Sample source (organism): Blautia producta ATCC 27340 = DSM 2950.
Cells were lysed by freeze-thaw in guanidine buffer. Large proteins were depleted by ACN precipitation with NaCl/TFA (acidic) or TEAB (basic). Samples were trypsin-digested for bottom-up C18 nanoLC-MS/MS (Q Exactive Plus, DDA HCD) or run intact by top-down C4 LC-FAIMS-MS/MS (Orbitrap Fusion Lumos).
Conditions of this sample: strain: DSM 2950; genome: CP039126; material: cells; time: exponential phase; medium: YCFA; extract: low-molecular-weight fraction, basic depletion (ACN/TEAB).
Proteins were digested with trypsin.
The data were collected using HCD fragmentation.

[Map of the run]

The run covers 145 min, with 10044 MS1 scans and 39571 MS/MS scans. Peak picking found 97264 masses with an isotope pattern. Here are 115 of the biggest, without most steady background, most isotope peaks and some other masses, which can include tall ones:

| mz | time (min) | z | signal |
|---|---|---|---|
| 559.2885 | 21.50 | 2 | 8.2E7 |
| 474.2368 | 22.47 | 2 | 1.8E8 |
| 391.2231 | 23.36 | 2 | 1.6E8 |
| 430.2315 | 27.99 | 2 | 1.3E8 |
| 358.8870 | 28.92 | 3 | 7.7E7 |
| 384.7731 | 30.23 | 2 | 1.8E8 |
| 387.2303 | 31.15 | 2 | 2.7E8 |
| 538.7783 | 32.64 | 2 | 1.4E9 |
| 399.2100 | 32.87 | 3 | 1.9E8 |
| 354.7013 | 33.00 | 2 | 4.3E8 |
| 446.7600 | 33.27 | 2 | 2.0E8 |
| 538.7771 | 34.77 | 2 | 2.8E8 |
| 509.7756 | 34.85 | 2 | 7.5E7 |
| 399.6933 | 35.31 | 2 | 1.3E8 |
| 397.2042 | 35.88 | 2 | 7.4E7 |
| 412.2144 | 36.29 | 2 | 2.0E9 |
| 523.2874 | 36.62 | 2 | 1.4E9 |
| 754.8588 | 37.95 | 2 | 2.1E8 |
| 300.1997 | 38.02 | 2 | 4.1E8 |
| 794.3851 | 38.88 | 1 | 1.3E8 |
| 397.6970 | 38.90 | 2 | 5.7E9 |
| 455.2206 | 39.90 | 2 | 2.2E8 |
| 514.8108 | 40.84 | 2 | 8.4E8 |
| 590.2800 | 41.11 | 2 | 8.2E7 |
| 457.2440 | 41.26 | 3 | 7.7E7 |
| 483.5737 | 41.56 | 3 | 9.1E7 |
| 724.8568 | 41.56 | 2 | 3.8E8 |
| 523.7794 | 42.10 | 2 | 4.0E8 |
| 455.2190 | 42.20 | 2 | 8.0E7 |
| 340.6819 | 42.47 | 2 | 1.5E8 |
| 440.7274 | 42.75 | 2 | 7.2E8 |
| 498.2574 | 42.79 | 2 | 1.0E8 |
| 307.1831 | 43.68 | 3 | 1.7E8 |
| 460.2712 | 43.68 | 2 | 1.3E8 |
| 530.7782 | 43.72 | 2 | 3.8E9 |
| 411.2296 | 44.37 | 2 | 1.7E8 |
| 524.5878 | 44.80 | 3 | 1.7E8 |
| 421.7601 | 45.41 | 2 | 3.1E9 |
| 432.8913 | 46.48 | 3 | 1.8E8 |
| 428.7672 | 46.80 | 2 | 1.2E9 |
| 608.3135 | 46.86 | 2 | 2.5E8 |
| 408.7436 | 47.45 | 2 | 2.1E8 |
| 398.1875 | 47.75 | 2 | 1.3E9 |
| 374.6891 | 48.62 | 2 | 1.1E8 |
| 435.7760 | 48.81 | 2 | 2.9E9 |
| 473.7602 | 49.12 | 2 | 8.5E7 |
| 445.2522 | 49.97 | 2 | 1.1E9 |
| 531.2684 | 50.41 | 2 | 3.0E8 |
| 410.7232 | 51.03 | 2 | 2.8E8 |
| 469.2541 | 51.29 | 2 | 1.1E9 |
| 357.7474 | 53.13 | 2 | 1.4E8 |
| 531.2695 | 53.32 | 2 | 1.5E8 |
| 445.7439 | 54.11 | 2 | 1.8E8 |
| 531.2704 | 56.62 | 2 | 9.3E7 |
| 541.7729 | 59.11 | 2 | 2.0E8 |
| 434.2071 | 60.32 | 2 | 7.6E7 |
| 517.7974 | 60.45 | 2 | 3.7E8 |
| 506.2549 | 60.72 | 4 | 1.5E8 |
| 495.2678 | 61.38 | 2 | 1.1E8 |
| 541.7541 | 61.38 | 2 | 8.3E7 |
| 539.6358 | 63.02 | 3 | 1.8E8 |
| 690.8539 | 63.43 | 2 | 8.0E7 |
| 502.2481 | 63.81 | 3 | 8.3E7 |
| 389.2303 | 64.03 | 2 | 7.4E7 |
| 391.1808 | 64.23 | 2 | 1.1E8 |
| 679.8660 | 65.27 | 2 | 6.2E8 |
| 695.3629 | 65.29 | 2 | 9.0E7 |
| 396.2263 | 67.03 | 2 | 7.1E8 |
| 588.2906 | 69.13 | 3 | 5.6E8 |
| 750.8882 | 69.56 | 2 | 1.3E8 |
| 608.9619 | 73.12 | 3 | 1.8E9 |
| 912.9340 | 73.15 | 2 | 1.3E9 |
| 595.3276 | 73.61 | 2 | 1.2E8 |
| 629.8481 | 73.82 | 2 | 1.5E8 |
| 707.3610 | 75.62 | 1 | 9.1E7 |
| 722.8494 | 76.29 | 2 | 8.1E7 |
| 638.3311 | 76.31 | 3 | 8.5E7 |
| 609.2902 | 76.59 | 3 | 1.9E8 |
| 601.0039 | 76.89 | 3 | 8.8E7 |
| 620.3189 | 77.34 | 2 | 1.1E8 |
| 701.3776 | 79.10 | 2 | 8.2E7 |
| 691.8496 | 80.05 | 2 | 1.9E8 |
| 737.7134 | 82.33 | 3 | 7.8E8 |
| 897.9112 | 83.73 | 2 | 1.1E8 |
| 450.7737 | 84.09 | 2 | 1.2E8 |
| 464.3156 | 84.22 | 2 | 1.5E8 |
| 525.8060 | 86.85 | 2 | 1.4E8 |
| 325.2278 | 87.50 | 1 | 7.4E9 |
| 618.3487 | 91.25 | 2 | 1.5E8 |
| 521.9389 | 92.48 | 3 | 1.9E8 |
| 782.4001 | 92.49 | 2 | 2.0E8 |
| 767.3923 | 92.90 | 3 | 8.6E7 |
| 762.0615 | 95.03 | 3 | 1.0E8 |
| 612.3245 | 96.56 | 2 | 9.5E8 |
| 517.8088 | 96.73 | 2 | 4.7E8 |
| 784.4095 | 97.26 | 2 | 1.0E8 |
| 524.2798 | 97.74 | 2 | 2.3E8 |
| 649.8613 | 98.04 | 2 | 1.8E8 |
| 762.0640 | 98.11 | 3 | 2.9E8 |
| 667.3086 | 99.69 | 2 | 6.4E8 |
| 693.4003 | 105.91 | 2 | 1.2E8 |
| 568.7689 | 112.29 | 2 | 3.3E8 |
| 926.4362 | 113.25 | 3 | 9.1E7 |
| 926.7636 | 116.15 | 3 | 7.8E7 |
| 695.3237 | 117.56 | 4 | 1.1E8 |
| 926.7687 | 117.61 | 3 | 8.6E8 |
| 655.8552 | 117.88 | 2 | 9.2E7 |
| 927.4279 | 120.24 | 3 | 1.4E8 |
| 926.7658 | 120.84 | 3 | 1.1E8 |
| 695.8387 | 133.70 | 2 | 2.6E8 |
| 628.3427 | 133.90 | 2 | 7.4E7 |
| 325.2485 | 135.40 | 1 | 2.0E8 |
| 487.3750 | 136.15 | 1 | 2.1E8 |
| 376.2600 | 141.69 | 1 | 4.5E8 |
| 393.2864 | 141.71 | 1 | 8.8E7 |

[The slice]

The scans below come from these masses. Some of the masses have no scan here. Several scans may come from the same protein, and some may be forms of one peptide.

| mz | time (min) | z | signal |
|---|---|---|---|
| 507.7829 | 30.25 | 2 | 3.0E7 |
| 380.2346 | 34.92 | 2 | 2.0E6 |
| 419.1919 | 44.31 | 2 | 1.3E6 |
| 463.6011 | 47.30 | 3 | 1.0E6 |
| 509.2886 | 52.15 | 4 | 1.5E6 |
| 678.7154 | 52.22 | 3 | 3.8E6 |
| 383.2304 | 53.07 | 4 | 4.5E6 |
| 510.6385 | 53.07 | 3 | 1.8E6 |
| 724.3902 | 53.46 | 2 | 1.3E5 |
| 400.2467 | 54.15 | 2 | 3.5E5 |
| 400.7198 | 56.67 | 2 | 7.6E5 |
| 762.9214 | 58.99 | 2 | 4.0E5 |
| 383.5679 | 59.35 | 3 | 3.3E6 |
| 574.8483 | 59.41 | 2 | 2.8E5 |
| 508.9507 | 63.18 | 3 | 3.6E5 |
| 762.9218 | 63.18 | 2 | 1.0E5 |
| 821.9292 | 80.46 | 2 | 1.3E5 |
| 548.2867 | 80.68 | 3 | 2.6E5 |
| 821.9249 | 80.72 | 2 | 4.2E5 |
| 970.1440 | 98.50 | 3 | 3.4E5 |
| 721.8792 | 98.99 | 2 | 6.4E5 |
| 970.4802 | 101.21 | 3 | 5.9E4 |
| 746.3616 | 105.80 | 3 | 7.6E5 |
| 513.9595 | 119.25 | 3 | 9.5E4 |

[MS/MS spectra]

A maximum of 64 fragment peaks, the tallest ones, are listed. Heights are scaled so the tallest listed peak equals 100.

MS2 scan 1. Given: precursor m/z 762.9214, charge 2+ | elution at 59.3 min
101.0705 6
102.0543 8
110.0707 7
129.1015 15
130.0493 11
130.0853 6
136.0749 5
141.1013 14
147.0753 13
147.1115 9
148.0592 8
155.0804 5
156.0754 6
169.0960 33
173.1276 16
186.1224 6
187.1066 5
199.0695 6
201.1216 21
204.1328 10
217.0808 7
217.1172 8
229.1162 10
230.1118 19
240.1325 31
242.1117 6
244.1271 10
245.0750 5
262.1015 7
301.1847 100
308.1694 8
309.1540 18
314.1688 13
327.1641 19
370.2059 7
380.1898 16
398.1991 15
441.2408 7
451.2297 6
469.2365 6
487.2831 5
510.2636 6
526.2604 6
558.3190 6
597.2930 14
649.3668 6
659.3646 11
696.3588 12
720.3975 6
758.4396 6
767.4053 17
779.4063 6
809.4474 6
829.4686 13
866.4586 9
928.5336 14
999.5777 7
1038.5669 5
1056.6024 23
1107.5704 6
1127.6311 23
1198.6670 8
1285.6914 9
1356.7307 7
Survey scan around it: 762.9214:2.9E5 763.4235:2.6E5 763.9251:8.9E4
Ion assignments: 147.1115 is y1, 204.1328 is y2, 301.1847 is y3, 487.2831 is y5, 558.3190 is y6, 659.3646 is y7, 758.4396 is y8, 829.4686 is y9, 928.5336 is y10, 999.5777 is y11, 1056.6024 is y12, 1127.6311 is y13, 1198.6670 is y14, 1285.6914 is y15, 1356.7307 is y16, 169.0960 is b2, 240.1325 is b3, 327.1641 is b4, 398.1991 is b5, 469.2365 is b6, 526.2604 is b7, 597.2930 is b8, 696.3588 is b9, 767.4053 is b10, 866.4586 is b11, 129.1015 is y1-H2O, 130.0853 is y1-NH3, 186.1224 is y2-H2O, 187.1066 is y2-NH3, 309.1540 is b4-H2O, 380.1898 is b5-H2O, 451.2297 is b6-H2O, 1107.5704 is b14-H2O, 141.1013 is a2, 370.2059 is a5, 441.2408 is a6, 155.0804 is internal PG, 173.1276 is internal VT-CO, 201.1216 is internal VT, 230.1118 is internal AAS
Candidate: PAASAAGAVAVTASVPGK
Certainty: confident

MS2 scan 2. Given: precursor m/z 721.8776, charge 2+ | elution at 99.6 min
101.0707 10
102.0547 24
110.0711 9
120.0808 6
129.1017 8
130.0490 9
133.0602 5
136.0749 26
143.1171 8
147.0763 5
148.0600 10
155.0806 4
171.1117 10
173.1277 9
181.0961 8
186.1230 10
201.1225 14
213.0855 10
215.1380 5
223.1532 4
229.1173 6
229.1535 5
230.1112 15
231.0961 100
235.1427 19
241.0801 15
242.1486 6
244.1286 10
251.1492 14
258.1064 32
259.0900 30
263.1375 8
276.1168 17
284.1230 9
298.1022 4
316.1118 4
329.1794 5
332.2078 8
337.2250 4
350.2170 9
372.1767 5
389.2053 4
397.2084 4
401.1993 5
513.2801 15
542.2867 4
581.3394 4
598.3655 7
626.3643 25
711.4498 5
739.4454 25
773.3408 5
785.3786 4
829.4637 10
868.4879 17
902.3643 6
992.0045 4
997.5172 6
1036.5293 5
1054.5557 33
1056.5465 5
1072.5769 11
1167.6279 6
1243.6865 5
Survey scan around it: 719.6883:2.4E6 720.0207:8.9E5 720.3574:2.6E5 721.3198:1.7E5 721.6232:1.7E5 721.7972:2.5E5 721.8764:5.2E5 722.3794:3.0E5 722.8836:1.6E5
Ion assignments: 148.0600 is y1, 276.1168 is y2, 389.2053 is y3, 251.1492 is b2, 350.2170 is b3, 513.2801 is b4, 626.3643 is b5, 739.4454 is b6, 868.4879 is b7, 1054.5557 is b9, 1167.6279 is b10, 130.0490 is y1-H2O, 258.1064 is y2-H2O, 259.0900 is y2-NH3, 372.1767 is y3-NH3, 332.2078 is b3-H2O, 1036.5293 is b9-H2O, 223.1532 is a2, 598.3655 is a5, 711.4498 is a6, 143.1171 is internal GL-CO, 171.1117 is internal GL, 235.1427 is internal VY-CO, 242.1486 is internal LQ, 263.1375 is internal VY, 298.1022 is internal EEG-H2O, 316.1118 is internal EEG, 101.0707 is imm. Q, 102.0547 is imm. E, 110.0711 is imm. H, 136.0749 is imm. Y
Candidate: HLVYILEEGLQE
Certainty: confident

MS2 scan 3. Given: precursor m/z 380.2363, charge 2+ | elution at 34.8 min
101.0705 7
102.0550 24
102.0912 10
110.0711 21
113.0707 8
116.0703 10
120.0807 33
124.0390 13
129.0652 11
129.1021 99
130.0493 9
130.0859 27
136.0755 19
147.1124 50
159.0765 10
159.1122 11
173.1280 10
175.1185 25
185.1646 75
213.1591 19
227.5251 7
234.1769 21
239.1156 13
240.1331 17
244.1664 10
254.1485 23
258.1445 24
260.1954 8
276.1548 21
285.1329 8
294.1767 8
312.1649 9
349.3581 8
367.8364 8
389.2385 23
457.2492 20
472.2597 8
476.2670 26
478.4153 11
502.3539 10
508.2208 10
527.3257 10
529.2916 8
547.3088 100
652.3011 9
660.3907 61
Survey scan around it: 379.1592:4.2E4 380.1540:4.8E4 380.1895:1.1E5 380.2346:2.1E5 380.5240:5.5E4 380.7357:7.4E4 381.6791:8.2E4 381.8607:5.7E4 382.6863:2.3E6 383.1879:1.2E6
Ion assignments: 147.1124 is y1, 276.1548 is y2, 389.2385 is y3, 476.2670 is y4, 547.3088 is y5, 660.3907 is y6, 213.1591 is b2, 129.1021 is y1-H2O, 130.0859 is y1-NH3, 258.1445 is y2-H2O, 529.2916 is y5-H2O, 185.1646 is a2, 159.0765 is internal AS, 102.0550 is imm. E
Candidate: VLASLEK
Certainty: probable

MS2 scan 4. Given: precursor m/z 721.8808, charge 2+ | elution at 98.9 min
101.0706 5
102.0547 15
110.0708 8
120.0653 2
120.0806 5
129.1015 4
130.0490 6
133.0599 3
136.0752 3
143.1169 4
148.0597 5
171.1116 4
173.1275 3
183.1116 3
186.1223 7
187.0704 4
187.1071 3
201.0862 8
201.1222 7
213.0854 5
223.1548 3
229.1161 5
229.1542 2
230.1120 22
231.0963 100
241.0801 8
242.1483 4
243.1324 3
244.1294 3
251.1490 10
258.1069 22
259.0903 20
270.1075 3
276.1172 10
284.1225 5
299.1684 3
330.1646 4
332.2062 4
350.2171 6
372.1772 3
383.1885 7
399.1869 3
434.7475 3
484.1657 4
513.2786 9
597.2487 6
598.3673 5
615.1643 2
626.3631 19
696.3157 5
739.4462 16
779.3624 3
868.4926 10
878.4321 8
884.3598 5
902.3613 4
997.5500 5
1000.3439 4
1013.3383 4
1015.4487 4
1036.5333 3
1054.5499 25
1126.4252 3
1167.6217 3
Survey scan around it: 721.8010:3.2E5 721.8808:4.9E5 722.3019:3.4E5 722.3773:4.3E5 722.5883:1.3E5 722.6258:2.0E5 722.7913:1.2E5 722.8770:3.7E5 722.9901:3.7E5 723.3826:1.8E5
Same precursor as scan 2. The peaks in common include that scan's b3, b4, b5, b6, b7, b9, y1 and y2.
Ion assignments: 148.0597 is y1, 276.1172 is y2, 251.1490 is b2, 350.2171 is b3, 513.2786 is b4, 626.3631 is b5, 739.4462 is b6, 868.4926 is b7, 434.7475 is b7(2+), 1054.5499 is b9, 130.0490 is y1-H2O, 258.1069 is y2-H2O, 259.0903 is y2-NH3, 372.1772 is y3-NH3, 332.2062 is b3-H2O, 1036.5333 is b9-H2O, 223.1548 is a2, 598.3673 is a5, 299.1684 is internal GLQ, 101.0706 is imm. Q, 102.0547 is imm. E, 110.0708 is imm. H, 136.0752 is imm. Y
Candidate: HLVYILEEGLQE
Certainty: confident

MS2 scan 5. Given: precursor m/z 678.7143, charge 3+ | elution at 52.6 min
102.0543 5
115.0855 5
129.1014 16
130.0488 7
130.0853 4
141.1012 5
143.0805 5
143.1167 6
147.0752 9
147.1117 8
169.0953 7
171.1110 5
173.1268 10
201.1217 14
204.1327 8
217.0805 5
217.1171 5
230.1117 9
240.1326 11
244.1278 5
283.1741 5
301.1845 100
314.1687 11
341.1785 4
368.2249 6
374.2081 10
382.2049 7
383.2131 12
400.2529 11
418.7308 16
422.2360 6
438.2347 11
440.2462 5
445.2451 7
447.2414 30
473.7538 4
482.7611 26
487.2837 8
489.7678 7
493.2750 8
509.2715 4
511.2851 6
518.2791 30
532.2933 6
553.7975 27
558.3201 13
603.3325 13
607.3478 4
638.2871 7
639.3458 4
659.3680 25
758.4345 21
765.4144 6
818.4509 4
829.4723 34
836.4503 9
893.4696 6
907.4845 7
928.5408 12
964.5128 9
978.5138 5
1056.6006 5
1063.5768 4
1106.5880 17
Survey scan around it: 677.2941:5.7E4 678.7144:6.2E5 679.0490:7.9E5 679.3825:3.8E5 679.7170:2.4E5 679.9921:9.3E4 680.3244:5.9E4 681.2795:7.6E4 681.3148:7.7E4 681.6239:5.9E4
Against scan 1, the neutral mass is about 509.29 Da heavier. Recurring here: that scan's y3, y5, y6, y7, y8, y9, y10 and y12. Moved by the same mass: scan 1's b4 to 836.4503 (b10 here), b5 to 907.4845 (b11 here), b8 to 1106.5880 (b14 here).
Ion assignments: 147.1117 is y1, 204.1327 is y2, 301.1845 is y3, 400.2529 is y4, 487.2837 is y5, 558.3201 is y6, 659.3680 is y7, 758.4345 is y8, 829.4723 is y9, 928.5408 is y10, 1056.6006 is y12, 143.0805 is b2, 240.1326 is b3, 382.2049 is b5, 607.3478 is b7, 836.4503 is b10, 418.7308 is b10(2+), 907.4845 is b11, 489.7678 is b12(2+), 518.2791 is b13(2+), 1106.5880 is b14, 553.7975 is b14(2+), 603.3325 is b15(2+), 129.1014 is y1-H2O, 130.0853 is y1-NH3, 283.1741 is y3-H2O, 493.2750 is b6-NH3, 818.4509 is b10-H2O, 445.2451 is b11-H2O(2+), 509.2715 is b13-H2O(2+), 765.4144 is b19-H2O(2+), 115.0855 is a2, 141.1012 is internal AP-CO, 143.1167 is internal AV-CO, 169.0953 is internal AP, 171.1110 is internal AV, 173.1268 is internal VT-CO, 201.1217 is internal VT, 230.1117 is internal AAS, 341.1785 is internal SVPG, 368.2249 is internal PAAK
Candidate: AAPAAKPAASAAGAVAVTASVPGK
Certainty: confident

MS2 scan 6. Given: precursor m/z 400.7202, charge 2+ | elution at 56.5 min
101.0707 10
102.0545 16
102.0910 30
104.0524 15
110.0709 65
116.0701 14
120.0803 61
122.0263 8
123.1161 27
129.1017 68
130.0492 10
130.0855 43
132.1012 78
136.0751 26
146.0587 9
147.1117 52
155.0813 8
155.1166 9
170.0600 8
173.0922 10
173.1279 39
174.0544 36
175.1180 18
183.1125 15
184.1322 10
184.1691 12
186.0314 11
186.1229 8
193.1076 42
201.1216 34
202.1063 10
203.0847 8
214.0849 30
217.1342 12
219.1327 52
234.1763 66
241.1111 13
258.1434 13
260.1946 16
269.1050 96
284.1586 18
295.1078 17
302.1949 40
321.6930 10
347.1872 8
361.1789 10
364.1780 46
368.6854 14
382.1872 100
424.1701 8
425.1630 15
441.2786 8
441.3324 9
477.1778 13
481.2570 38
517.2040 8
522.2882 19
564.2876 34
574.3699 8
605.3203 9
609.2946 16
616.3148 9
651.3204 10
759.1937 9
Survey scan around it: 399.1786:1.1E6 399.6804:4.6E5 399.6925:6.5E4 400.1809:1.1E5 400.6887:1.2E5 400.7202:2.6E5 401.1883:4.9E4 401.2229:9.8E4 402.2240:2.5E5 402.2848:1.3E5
Ion assignments: 132.1012 is y1, 219.1327 is y2, 269.1050 is b2, 382.1872 is b3, 481.2570 is b4, 201.1216 is y2-H2O, 364.1780 is b3-H2O, 564.2876 is b5-H2O, 651.3204 is b6-H2O, 241.1111 is a2, 104.0524 is imm. M, 110.0709 is imm. H
Candidate: HMIVTSL
Certainty: likely

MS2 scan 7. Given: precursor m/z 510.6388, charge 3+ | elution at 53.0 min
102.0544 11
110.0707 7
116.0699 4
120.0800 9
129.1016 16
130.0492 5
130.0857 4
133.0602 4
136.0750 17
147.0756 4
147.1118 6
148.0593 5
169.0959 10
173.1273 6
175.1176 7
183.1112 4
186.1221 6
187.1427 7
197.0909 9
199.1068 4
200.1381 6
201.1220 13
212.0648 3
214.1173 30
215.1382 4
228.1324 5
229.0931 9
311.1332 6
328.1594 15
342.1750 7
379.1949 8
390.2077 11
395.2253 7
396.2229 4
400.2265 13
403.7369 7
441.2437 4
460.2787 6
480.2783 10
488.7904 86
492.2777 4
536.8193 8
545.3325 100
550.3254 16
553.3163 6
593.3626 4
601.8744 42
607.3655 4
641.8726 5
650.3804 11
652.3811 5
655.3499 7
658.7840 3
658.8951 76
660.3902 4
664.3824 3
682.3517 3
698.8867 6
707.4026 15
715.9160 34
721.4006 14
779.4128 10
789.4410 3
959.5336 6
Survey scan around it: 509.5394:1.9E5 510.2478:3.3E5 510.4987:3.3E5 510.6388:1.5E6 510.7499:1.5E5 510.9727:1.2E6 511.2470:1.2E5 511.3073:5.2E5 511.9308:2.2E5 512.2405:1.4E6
Ion assignments: 175.1176 is y1, 400.2265 is y4, 403.7369 is y7(2+), 460.2787 is y8(2+), 488.7904 is y9(2+), 545.3325 is y10(2+), 601.8744 is y11(2+), 658.8951 is y12(2+), 715.9160 is y13(2+), 214.1173 is b2, 328.1594 is b3, 441.2437 is b4, 652.3811 is y6-NH3, 789.4410 is y7-NH3, 395.2253 is y7-NH3(2+), 480.2783 is y9-NH3(2+), 536.8193 is y10-NH3(2+), 593.3626 is y11-NH3(2+), 650.3804 is y12-NH3(2+), 197.0909 is b2-NH3, 311.1332 is b3-NH3, 707.4026 is b7-NH3, 186.1221 is a2, 169.0959 is internal PA, 200.1381 is internal NL-CO, 228.1324 is internal NL, 229.0931 is internal NN, 342.1750 is internal NNL, 110.0707 is imm. H
Candidate: VNNLIGLHLRPAGR
Certainty: confident

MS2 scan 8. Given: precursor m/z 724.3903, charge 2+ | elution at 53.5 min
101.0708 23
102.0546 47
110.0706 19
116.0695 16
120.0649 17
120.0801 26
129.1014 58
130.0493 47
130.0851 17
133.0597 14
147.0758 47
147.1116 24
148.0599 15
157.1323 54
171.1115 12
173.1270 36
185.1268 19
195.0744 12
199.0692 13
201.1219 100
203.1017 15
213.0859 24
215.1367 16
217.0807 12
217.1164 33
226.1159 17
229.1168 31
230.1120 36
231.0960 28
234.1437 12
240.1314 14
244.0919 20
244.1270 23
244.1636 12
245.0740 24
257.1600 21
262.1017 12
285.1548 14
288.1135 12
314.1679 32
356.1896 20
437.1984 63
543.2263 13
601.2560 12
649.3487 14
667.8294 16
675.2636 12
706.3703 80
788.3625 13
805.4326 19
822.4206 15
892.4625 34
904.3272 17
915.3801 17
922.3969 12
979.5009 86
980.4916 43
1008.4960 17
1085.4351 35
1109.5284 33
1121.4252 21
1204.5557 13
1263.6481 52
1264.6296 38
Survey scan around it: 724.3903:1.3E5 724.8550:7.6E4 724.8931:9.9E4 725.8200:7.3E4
Ion assignments: 147.1116 is y1, 649.3487 is y7, 706.3703 is y8, 805.4326 is y9, 892.4625 is y10, 979.5009 is y11, 1263.6481 is y15, 185.1268 is b2, 356.1896 is b5, 129.1014 is y1-H2O, 130.0851 is y1-NH3, 157.1323 is a2, 226.1159 is internal SVG-H2O, 244.1270 is internal SVG, 285.1548 is internal IGGG
Candidate: AIGGGLSSVGGGSSTIK
Certainty: confident

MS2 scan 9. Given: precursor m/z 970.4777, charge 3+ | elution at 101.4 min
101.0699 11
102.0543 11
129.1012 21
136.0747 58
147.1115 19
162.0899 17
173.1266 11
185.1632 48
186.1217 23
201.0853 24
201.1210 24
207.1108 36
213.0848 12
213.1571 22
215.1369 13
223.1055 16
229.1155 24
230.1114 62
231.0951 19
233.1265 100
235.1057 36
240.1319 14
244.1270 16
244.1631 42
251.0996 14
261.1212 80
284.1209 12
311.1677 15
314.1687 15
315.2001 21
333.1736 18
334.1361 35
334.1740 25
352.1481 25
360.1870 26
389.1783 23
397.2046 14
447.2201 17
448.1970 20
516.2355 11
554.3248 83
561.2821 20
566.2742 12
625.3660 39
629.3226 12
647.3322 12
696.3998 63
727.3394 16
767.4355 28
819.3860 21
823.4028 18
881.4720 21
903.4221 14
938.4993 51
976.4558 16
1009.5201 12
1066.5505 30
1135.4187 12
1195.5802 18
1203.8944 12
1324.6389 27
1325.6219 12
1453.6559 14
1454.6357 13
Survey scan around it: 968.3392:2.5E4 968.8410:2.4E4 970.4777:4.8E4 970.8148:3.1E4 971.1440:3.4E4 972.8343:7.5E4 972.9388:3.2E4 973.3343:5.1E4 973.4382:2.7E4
Ion assignments: 147.1115 is y1, 244.1631 is y2, 315.2001 is y3, 554.3248 is y6, 625.3660 is y7, 696.3998 is y8, 767.4355 is y9, 881.4720 is y10, 938.4993 is y11, 1009.5201 is y12, 1066.5505 is y13, 1195.5802 is y14, 1324.6389 is y15, 251.0996 is b2, 352.1481 is b3, 566.2742 is b5, 129.1012 is y1-H2O, 334.1361 is b3-H2O, 447.2201 is b4-H2O, 647.3322 is b6-H2O, 819.3860 is b8-H2O, 223.1055 is a2, 240.1319 is internal AAP, 311.1677 is internal AAAP, 334.1740 is internal VAY, 102.0543 is imm. E, 136.0747 is imm. Y
Candidate: SYTITVN(deam)GVAYDVTVEEGAGNAAAPAAAPK with an M+1 precursor
Certainty: probable

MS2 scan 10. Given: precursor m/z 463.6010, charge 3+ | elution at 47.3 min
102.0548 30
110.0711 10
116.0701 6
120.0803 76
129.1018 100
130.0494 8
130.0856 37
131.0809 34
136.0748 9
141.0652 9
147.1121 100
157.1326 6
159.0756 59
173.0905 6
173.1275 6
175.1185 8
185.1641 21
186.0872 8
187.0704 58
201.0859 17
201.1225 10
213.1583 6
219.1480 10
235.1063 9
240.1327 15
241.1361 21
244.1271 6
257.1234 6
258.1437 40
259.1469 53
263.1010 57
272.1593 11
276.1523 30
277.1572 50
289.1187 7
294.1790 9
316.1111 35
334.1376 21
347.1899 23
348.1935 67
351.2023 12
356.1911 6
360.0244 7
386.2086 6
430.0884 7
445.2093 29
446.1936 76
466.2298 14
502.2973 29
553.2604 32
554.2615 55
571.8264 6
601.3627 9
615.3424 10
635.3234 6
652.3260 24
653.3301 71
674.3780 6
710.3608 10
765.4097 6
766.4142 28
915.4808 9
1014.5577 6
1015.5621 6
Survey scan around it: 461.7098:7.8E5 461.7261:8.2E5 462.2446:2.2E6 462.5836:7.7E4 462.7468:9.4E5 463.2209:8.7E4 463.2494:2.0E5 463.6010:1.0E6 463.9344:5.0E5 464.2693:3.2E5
Ion assignments: 147.1121 is y1, 502.2973 is y5, 601.3627 is y6, 915.4808 is y9, 1014.5577 is y10, 571.8264 is y11(2+), 674.3780 is b6, 129.1018 is y1-H2O, 130.0856 is y1-NH3, 386.2086 is b7-NH3(2+), 219.1480 is a2, 102.0548 is imm. E, 120.0803 is imm. F, 1015.5621 is y10 M+1
Candidate: VFKVEANVGQAVK
Certainty: confident

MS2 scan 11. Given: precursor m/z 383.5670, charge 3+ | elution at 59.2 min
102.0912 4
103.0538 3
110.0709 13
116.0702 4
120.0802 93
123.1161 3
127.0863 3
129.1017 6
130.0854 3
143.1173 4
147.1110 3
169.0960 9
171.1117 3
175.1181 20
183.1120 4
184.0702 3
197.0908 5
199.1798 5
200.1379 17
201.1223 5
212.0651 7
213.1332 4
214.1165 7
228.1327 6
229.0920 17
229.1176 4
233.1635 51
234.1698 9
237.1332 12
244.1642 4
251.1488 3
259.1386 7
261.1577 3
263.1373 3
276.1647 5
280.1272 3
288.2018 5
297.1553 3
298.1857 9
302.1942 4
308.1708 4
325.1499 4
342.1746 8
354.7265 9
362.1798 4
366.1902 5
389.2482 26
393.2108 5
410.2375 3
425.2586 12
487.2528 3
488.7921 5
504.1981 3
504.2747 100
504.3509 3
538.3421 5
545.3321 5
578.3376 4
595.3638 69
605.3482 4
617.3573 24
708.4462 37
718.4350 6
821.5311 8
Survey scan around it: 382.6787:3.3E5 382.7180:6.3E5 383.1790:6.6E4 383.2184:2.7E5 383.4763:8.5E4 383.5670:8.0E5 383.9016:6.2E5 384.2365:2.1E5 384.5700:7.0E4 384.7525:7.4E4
Relative to scan 7, this peptide measures about 381.22 Da lighter. Shared peaks include scan 7's b2 and y1. Shifted by that mass, divided by the ion's charge: scan 7's y7(2+) to 213.1332 (y3(2+) here), y9(2+) to 298.1857 (y5(2+) here), y10(2+) to 354.7265 (y6(2+) here).
Ion assignments: 175.1181 is y1, 288.2018 is y2, 425.2586 is y3, 213.1332 is y3(2+), 538.3421 is y4, 595.3638 is y5, 298.1857 is y5(2+), 708.4462 is y6, 354.7265 is y6(2+), 821.5311 is y7, 214.1165 is b2, 578.3376 is y5-NH3, 197.0908 is b2-NH3, 308.1708 is internal GLH, 342.1746 is internal NNL, 110.0709 is imm. H
Candidate: VNNLIGLHLR
Certainty: confident

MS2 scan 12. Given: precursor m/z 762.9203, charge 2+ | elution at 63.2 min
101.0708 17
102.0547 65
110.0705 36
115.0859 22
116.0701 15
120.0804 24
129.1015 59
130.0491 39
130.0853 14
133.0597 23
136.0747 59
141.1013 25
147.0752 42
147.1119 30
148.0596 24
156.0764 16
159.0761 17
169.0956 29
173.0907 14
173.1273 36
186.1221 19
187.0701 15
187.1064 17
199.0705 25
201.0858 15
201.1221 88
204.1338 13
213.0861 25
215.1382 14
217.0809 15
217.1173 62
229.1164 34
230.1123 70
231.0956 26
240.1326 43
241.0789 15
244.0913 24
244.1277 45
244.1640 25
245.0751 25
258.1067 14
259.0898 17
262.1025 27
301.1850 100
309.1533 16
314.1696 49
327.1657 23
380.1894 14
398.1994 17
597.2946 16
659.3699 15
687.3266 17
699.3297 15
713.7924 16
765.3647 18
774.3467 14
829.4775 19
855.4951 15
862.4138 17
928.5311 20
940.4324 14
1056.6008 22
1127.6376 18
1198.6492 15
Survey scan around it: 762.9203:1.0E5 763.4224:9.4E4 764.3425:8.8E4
Same precursor as scan 1, but 4 min later. The peaks in common include scan 1's y1, y2, y3, y7, y9, y10, y12 and y13.
Ion assignments: 147.1119 is y1, 204.1338 is y2, 301.1850 is y3, 659.3699 is y7, 829.4775 is y9, 928.5311 is y10, 1056.6008 is y12, 1127.6376 is y13, 169.0956 is b2, 240.1326 is b3, 327.1657 is b4, 398.1994 is b5, 597.2946 is b8, 129.1015 is y1-H2O, 130.0853 is y1-NH3, 186.1221 is y2-H2O, 187.1064 is y2-NH3, 309.1533 is b4-H2O, 380.1894 is b5-H2O, 141.1013 is a2, 230.1123 is internal AAS
Candidate: PAASAAGAVAVTASVPGK
Certainty: confident

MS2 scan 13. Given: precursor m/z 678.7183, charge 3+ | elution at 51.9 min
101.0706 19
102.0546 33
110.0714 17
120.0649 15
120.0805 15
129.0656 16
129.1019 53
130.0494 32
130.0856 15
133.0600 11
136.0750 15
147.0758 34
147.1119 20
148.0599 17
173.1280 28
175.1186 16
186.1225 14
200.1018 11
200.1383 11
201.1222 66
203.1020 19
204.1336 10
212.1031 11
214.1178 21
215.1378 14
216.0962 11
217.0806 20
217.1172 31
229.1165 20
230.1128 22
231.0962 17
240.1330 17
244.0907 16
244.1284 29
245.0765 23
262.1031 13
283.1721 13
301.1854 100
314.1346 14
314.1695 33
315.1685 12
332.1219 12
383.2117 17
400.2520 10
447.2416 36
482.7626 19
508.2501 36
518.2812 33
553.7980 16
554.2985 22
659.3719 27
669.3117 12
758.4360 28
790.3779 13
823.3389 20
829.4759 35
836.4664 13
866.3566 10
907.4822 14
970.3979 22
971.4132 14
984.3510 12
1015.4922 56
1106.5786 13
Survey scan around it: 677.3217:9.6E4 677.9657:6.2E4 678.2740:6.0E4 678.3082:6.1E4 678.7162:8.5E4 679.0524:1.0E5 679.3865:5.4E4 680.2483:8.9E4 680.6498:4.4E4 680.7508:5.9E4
Same precursor as scan 5. Recurring here: that scan's b14(2+), y1, y2, y3, y4, y7, y8 and y9.
Ion assignments: 147.1119 is y1, 204.1336 is y2, 301.1854 is y3, 400.2520 is y4, 659.3719 is y7, 758.4360 is y8, 829.4759 is y9, 240.1330 is b3, 836.4664 is b10, 907.4822 is b11, 518.2812 is b13(2+), 1106.5786 is b14, 553.7980 is b14(2+), 129.1019 is y1-H2O, 130.0856 is y1-NH3, 186.1225 is y2-H2O, 200.1018 is internal AAG, 212.1031 is internal AAS-H2O, 230.1128 is internal AAS
Candidate: AAPAAKPAASAAGAVAVTASVPGK
Certainty: confident

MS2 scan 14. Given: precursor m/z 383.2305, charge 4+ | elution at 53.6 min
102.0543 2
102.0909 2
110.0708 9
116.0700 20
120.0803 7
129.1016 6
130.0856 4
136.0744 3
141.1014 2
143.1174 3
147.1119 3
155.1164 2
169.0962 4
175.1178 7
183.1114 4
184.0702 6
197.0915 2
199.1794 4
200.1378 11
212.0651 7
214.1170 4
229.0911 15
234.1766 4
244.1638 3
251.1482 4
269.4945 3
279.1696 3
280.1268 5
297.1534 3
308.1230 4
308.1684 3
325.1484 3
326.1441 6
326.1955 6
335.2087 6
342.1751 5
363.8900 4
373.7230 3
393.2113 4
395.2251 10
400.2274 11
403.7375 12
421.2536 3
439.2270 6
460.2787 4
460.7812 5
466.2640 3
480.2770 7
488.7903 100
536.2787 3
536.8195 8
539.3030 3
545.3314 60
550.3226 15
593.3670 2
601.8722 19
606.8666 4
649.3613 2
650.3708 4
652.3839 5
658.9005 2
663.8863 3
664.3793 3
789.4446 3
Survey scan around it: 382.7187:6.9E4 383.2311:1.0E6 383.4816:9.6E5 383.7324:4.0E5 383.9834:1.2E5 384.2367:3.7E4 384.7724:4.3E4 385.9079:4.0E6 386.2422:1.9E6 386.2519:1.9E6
Same neutral mass as scan 7, in a different charge state. Shared peaks include scan 7's y1, y4, y7(2+), y8(2+), y9(2+), y10(2+), y11(2+) and y12(2+).
Ion assignments: 175.1178 is y1, 400.2274 is y4, 335.2087 is y6(2+), 403.7375 is y7(2+), 269.4945 is y7(3+), 460.2787 is y8(2+), 488.7903 is y9(2+), 326.1955 is y9(3+), 545.3314 is y10(2+), 363.8900 is y10(3+), 601.8722 is y11(2+), 658.9005 is y12(2+), 214.1170 is b2, 539.3030 is y5-NH3, 652.3839 is y6-NH3, 789.4446 is y7-NH3, 395.2251 is y7-NH3(2+), 480.2770 is y9-NH3(2+), 536.8195 is y10-NH3(2+), 197.0915 is b2-NH3, 141.1014 is internal PA-CO, 169.0962 is internal PA, 229.0911 is internal NN, 251.1482 is internal LH, 308.1684 is internal GLH, 342.1751 is internal NNL, 421.2536 is internal IGLH, 110.0708 is imm. H, 460.7812 is y8(2+) M+1
Candidate: VNNLIGLHLRPAGR
Certainty: confident

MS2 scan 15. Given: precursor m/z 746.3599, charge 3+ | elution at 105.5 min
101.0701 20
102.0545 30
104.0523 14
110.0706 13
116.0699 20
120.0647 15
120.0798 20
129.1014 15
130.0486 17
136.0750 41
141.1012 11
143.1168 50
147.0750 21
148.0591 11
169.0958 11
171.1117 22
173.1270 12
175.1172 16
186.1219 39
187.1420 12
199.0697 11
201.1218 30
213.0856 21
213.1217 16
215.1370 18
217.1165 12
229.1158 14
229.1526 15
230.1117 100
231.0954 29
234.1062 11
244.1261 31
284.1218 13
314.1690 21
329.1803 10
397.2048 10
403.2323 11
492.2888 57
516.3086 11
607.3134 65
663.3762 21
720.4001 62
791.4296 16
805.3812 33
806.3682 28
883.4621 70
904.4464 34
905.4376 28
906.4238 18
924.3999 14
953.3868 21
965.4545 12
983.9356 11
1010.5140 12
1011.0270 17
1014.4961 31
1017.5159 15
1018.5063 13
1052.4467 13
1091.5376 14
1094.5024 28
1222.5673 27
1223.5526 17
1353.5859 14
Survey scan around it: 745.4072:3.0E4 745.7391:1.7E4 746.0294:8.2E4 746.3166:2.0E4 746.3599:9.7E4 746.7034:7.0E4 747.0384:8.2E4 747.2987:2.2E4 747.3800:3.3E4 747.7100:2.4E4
Ion assignments: 175.1172 is y1, 492.2888 is y4, 607.3134 is y5, 720.4001 is y6, 883.4621 is y7, 1014.4961 is y8, 983.9356 is y16(2+), 171.1117 is b2, 965.4545 is b9, 1094.5024 is b10, 1222.5673 is b11, 1353.5859 is b12, 806.3682 is b14-H2O(2+), 143.1168 is a2, 101.0701 is imm. Q, 102.0545 is imm. E, 104.0523 is imm. M, 110.0706 is imm. H, 120.0798 is imm. F, 136.0750 is imm. Y
Candidate: GIVSQDHDLEQMYLDGFLR with an M+1 precursor
Certainty: confident

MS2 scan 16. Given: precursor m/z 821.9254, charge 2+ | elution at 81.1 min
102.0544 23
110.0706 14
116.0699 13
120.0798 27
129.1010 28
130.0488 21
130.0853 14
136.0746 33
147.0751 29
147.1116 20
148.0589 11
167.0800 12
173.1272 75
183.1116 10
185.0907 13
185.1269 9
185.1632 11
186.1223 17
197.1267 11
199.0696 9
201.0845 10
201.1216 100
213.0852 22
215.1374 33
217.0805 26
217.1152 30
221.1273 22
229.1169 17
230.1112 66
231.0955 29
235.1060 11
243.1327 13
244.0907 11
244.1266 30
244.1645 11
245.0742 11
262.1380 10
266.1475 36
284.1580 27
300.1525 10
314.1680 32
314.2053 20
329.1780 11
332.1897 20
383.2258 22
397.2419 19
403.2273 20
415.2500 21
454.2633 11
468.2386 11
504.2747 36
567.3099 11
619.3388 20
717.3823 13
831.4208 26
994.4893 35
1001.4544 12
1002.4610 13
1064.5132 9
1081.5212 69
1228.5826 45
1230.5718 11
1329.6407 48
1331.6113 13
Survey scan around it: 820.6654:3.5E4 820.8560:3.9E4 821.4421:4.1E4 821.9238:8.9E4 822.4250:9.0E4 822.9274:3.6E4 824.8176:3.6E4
Ion assignments: 147.1116 is y1, 332.1897 is y3, 403.2273 is y4, 504.2747 is y5, 717.3823 is y7, 831.4208 is y8, 994.4893 is y9, 1081.5212 is y10, 1228.5826 is y11, 1329.6407 is y12, 201.1216 is b2, 314.2053 is b3, 415.2500 is b4, 129.1010 is y1-H2O, 130.0853 is y1-NH3, 183.1116 is b2-H2O, 397.2419 is b4-H2O, 173.1272 is a2, 197.1267 is internal IT-H2O, 215.1374 is internal IT, 235.1060 is internal FS, 120.0798 is imm. F, 136.0746 is imm. Y
Candidate: SLITFSYNNVTANAK
Certainty: confident

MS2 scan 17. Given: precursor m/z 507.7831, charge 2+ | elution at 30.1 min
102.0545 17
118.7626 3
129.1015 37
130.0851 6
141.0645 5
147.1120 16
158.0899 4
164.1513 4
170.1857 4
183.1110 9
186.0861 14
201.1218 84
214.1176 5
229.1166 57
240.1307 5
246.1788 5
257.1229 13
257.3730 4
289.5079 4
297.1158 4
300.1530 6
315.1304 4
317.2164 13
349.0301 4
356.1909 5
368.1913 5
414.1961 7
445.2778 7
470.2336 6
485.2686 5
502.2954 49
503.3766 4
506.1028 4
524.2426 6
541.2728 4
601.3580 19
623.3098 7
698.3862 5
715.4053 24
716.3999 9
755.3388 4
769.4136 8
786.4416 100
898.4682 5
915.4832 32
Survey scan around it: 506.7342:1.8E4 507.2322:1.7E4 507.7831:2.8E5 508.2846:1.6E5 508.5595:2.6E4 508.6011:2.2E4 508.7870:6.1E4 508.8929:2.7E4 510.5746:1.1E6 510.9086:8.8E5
Relative to scan 10, this peptide measures about 374.23 Da lighter. Shared peaks include scan 10's y1, y5, y6 and y9. Moved by the same mass: that scan's b6 to 300.1530 (b3 here).
Ion assignments: 147.1120 is y1, 246.1788 is y2, 317.2164 is y3, 445.2778 is y4, 502.2954 is y5, 601.3580 is y6, 715.4053 is y7, 786.4416 is y8, 915.4832 is y9, 229.1166 is b2, 300.1530 is b3, 414.1961 is b4, 129.1015 is y1-H2O, 130.0851 is y1-NH3, 485.2686 is y5-NH3, 769.4136 is y8-NH3, 201.1218 is a2, 158.0899 is internal AN-CO, 186.0861 is internal AN, 214.1176 is internal NV, 257.1229 is internal GQA, 297.1158 is internal EAN-H2O, 315.1304 is internal EAN, 356.1909 is internal VGQA, 102.0545 is imm. E
Candidate: VEANVGQAVK
Certainty: confident

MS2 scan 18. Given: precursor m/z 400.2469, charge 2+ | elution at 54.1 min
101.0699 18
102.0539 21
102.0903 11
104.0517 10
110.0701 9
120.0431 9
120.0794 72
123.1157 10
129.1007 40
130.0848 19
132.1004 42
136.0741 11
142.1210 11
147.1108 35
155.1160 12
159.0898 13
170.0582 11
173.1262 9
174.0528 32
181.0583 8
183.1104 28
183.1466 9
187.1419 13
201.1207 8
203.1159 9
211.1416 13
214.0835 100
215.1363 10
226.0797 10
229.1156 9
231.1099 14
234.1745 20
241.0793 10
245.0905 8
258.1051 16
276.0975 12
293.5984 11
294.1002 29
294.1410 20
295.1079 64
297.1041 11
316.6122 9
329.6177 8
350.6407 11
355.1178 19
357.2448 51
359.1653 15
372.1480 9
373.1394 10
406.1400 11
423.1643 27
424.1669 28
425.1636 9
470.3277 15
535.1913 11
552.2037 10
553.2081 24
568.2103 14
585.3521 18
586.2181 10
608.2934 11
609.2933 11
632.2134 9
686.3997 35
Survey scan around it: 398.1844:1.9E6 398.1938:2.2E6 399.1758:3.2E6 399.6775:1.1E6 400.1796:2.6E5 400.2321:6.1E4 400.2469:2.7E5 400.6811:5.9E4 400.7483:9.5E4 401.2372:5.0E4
Ion assignments: 147.1108 is y1, 357.2448 is y3, 470.3277 is y4, 585.3521 is y5, 686.3997 is y6, 215.1363 is b2, 129.1007 is y1-H2O, 130.0848 is y1-NH3, 187.1419 is a2
Candidate: LTDLPLK
Certainty: possible
Competing matches: LTDIPLK (possible)

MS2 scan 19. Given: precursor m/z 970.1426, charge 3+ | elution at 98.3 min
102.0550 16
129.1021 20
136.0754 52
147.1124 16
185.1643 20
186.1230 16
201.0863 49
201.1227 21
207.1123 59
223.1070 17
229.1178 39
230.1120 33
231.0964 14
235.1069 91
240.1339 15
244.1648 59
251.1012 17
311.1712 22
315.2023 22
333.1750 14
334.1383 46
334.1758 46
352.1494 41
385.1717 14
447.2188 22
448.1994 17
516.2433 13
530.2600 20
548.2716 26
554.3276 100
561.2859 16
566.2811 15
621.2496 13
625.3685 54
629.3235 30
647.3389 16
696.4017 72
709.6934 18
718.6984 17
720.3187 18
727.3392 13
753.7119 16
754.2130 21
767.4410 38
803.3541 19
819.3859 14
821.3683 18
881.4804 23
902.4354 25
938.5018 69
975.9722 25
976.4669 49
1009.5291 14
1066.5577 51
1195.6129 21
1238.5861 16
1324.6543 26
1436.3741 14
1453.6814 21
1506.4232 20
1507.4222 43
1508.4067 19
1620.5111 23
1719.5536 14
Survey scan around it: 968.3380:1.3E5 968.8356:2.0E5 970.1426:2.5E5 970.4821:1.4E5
Ion assignments: 147.1124 is y1, 244.1648 is y2, 315.2023 is y3, 554.3276 is y6, 625.3685 is y7, 696.4017 is y8, 767.4410 is y9, 881.4804 is y10, 938.5018 is y11, 1009.5291 is y12, 1066.5577 is y13, 1195.6129 is y14, 1324.6543 is y15, 251.1012 is b2, 352.1494 is b3, 566.2811 is b5, 129.1021 is y1-H2O, 334.1383 is b3-H2O, 447.2188 is b4-H2O, 548.2716 is b5-H2O, 647.3389 is b6-H2O, 819.3859 is b8-H2O, 223.1070 is a2, 201.1227 is internal TV, 207.1123 is internal AY-CO, 229.1178 is internal VE, 235.1069 is internal AY, 240.1339 is internal AAP, 311.1712 is internal AAAP, 334.1758 is internal VAY, 102.0550 is imm. E, 136.0754 is imm. Y
Candidate: SYTITVN(deam)GVAYDVTVEEGAGNAAAPAAAPK
Certainty: probable

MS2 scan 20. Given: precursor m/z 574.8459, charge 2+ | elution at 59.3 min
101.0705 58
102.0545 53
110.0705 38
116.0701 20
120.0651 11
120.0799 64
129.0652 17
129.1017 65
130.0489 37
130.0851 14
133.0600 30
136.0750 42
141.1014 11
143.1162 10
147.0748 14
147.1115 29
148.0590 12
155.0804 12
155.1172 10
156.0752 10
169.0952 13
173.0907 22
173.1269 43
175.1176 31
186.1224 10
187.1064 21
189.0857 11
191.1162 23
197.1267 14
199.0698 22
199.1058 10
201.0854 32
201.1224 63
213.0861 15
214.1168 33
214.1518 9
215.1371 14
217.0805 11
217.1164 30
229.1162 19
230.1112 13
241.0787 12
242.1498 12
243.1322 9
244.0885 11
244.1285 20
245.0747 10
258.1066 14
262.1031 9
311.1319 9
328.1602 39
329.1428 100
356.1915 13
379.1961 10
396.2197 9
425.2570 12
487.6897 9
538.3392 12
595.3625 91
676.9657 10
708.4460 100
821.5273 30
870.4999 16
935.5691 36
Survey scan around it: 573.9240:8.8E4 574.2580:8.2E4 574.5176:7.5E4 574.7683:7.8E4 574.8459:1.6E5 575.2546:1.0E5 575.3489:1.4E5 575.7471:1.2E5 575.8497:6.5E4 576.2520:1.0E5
Same neutral mass as scan 11, in a different charge state and at about the same time. The peaks in common include scan 11's b2, y1, y3, y4, y5, y6 and y7.
Ion assignments: 175.1176 is y1, 425.2570 is y3, 538.3392 is y4, 595.3625 is y5, 708.4460 is y6, 821.5273 is y7, 935.5691 is y8, 214.1168 is b2, 328.1602 is b3, 311.1319 is b3-NH3, 186.1224 is a2, 110.0705 is imm. H
Candidate: VNNLIGLHLR
Certainty: confident

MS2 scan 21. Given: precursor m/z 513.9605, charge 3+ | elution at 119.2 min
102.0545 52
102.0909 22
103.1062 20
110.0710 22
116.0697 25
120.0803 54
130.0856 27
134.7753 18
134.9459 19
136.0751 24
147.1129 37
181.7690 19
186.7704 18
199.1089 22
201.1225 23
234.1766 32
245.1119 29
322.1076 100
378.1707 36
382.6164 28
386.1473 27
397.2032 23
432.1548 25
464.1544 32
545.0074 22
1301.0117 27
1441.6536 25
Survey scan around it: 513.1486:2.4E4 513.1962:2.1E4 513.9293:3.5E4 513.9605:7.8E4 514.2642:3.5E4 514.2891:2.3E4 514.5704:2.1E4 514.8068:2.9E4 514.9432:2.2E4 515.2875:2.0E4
Ion assignments: none
Candidate: unknown

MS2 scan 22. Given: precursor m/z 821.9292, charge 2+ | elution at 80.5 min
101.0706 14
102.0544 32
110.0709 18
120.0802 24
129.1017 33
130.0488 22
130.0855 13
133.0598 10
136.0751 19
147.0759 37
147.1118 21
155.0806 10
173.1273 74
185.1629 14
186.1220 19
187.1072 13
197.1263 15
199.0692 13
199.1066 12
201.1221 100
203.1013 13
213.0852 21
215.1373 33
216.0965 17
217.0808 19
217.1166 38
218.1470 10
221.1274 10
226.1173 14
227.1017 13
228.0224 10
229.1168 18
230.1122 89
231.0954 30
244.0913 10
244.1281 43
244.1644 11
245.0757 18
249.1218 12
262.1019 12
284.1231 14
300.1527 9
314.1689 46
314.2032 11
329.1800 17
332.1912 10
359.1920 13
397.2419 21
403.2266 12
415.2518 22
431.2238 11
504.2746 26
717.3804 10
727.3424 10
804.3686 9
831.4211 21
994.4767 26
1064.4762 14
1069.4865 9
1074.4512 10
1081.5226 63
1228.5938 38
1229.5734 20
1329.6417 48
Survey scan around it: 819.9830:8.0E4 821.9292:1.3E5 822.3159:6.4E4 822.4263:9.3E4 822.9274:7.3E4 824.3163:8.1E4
The same precursor as scan 16. Shared peaks include scan 16's y4, y5, y7, y8, y9, y10, y11 and y12.
Ion assignments: 147.1118 is y1, 218.1470 is y2, 332.1912 is y3, 403.2266 is y4, 504.2746 is y5, 717.3804 is y7, 359.1920 is y7(2+), 831.4211 is y8, 994.4767 is y9, 1081.5226 is y10, 1228.5938 is y11, 1329.6417 is y12, 201.1221 is b2, 314.2032 is b3, 415.2518 is b4, 129.1017 is y1-H2O, 130.0855 is y1-NH3, 1064.4762 is y10-NH3, 397.2419 is b4-H2O, 173.1273 is a2, 197.1263 is internal IT-H2O, 215.1373 is internal IT, 221.1274 is internal TF-CO, 249.1218 is internal TF, 120.0802 is imm. F, 136.0751 is imm. Y
Candidate: SLITFSYNNVTANAK
Certainty: confident

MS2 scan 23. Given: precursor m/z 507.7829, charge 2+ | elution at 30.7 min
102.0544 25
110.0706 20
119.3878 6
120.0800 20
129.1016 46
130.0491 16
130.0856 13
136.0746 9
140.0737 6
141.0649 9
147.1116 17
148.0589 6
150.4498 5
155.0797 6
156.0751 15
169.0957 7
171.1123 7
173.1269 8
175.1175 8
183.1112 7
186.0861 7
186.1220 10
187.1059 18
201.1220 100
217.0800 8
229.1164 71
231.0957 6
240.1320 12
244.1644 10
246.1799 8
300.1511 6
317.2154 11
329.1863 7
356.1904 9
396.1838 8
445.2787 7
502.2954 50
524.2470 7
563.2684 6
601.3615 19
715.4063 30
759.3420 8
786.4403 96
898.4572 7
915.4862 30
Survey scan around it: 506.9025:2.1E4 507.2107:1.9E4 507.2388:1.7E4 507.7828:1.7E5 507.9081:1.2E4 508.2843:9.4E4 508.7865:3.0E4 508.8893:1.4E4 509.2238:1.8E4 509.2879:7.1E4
The same precursor as scan 17. The peaks in common include that scan's y2, y3, y4, y5, y6, y7, y8 and y9.
Ion assignments: 147.1116 is y1, 246.1799 is y2, 317.2154 is y3, 445.2787 is y4, 502.2954 is y5, 601.3615 is y6, 715.4063 is y7, 786.4403 is y8, 915.4862 is y9, 229.1164 is b2, 300.1511 is b3, 129.1016 is y1-H2O, 130.0856 is y1-NH3, 898.4572 is y9-NH3, 396.1838 is b4-H2O, 201.1220 is a2, 171.1123 is internal AV, 186.0861 is internal AN, 356.1904 is internal VGQA, 102.0544 is imm. E
Candidate: VEANVGQAVK
Certainty: confident

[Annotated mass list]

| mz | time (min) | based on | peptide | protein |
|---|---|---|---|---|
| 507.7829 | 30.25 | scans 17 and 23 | VEANVGQAVK | Biotin/lipoyl-binding carrier protein (A0ABX6J2L0) |
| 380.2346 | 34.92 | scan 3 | VLASLEK | Twitching motility protein PilT (A0ABX6J5W2) |
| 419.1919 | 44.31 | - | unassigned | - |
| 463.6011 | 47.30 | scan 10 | VFKVEANVGQAVK | Biotin/lipoyl-binding carrier protein (A0ABX6J2L0) |
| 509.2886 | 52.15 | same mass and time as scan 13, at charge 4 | AAPAAKPAASAAGAVAVTASVPGK | Biotin/lipoyl-binding carrier protein (A0ABX6J2L0) |
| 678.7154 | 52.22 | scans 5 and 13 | AAPAAKPAASAAGAVAVTASVPGK | Biotin/lipoyl-binding carrier protein (A0ABX6J2L0) |
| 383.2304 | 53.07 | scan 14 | VNNLIGLHLRPAGR | HPr family phosphocarrier protein (A0ABX6JIY6) |
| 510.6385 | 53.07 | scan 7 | VNNLIGLHLRPAGR | HPr family phosphocarrier protein (A0ABX6JIY6) |
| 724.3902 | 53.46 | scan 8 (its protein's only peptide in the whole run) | AIGGGLSSVGGGSSTIK | KRT6A of Homo sapiens (or a close relative), a contaminant (rests on one peptide) |
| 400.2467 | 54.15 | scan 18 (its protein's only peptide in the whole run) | LTDLPLK (I or L uncertain) | Glycoside hydrolase family 127 protein (A0ABX6JF65) (rests on one peptide) |
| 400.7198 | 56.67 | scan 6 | HMIVTSL (uncertain) | Twitching motility protein PilT (A0ABX6J5W2), if the peptide is right |
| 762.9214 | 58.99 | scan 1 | PAASAAGAVAVTASVPGK | Biotin/lipoyl-binding carrier protein (A0ABX6J2L0) |
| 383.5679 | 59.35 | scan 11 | VNNLIGLHLR | HPr family phosphocarrier protein (A0ABX6JIY6) |
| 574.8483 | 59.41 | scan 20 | VNNLIGLHLR | HPr family phosphocarrier protein (A0ABX6JIY6) |
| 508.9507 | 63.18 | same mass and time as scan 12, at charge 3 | PAASAAGAVAVTASVPGK | Biotin/lipoyl-binding carrier protein (A0ABX6J2L0) |
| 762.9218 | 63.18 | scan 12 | PAASAAGAVAVTASVPGK | Biotin/lipoyl-binding carrier protein (A0ABX6J2L0) |
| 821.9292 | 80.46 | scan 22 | SLITFSYNNVTANAK | HPr family phosphocarrier protein (A0ABX6JIY6) |
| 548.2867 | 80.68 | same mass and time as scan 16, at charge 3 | SLITFSYNNVTANAK | HPr family phosphocarrier protein (A0ABX6JIY6) |
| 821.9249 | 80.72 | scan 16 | SLITFSYNNVTANAK | HPr family phosphocarrier protein (A0ABX6JIY6) |
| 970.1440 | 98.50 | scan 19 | SYTITVN(deam)GVAYDVTVEEGAGNAAAPAAAPK | Biotin/lipoyl-binding carrier protein (A0ABX6J2L0) |
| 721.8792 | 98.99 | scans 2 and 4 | HLVYILEEGLQE | HPr family phosphocarrier protein (A0ABX6JIY6) |
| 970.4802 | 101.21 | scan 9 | SYTITVN(deam)GVAYDVTVEEGAGNAAAPAAAPK with an M+1 precursor | Biotin/lipoyl-binding carrier protein (A0ABX6J2L0) |
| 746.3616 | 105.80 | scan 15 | GIVSQDHDLEQMYLDGFLR with an M+1 precursor | Twitching motility protein PilT (A0ABX6J5W2) |
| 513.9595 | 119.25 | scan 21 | unassigned | - |

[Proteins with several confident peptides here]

- Scans 1, 5, 9, 10, 12, 13, 17, 19 and 23: 5 peptides of Biotin/lipoyl-binding carrier protein (GXM18_01755, A0ABX6J2L0). These scans cover residues 3-32 and 41-77 of its 123 residues.
- Scans 2, 4, 7, 11, 14, 16, 20 and 22: 4 peptides of HPr family phosphocarrier protein (GXM18_26135, A0ABX6JIY6). These scans cover residues 8-21, 31-45 and 76-87 of its 87 residues.
- Scans 3 and 15: 2 peptides of Twitching motility protein PilT (GXM18_03655, A0ABX6J5W2). These scans cover residues 71-89 and 103-109 of its 141 residues. Scan 6 may belong here too.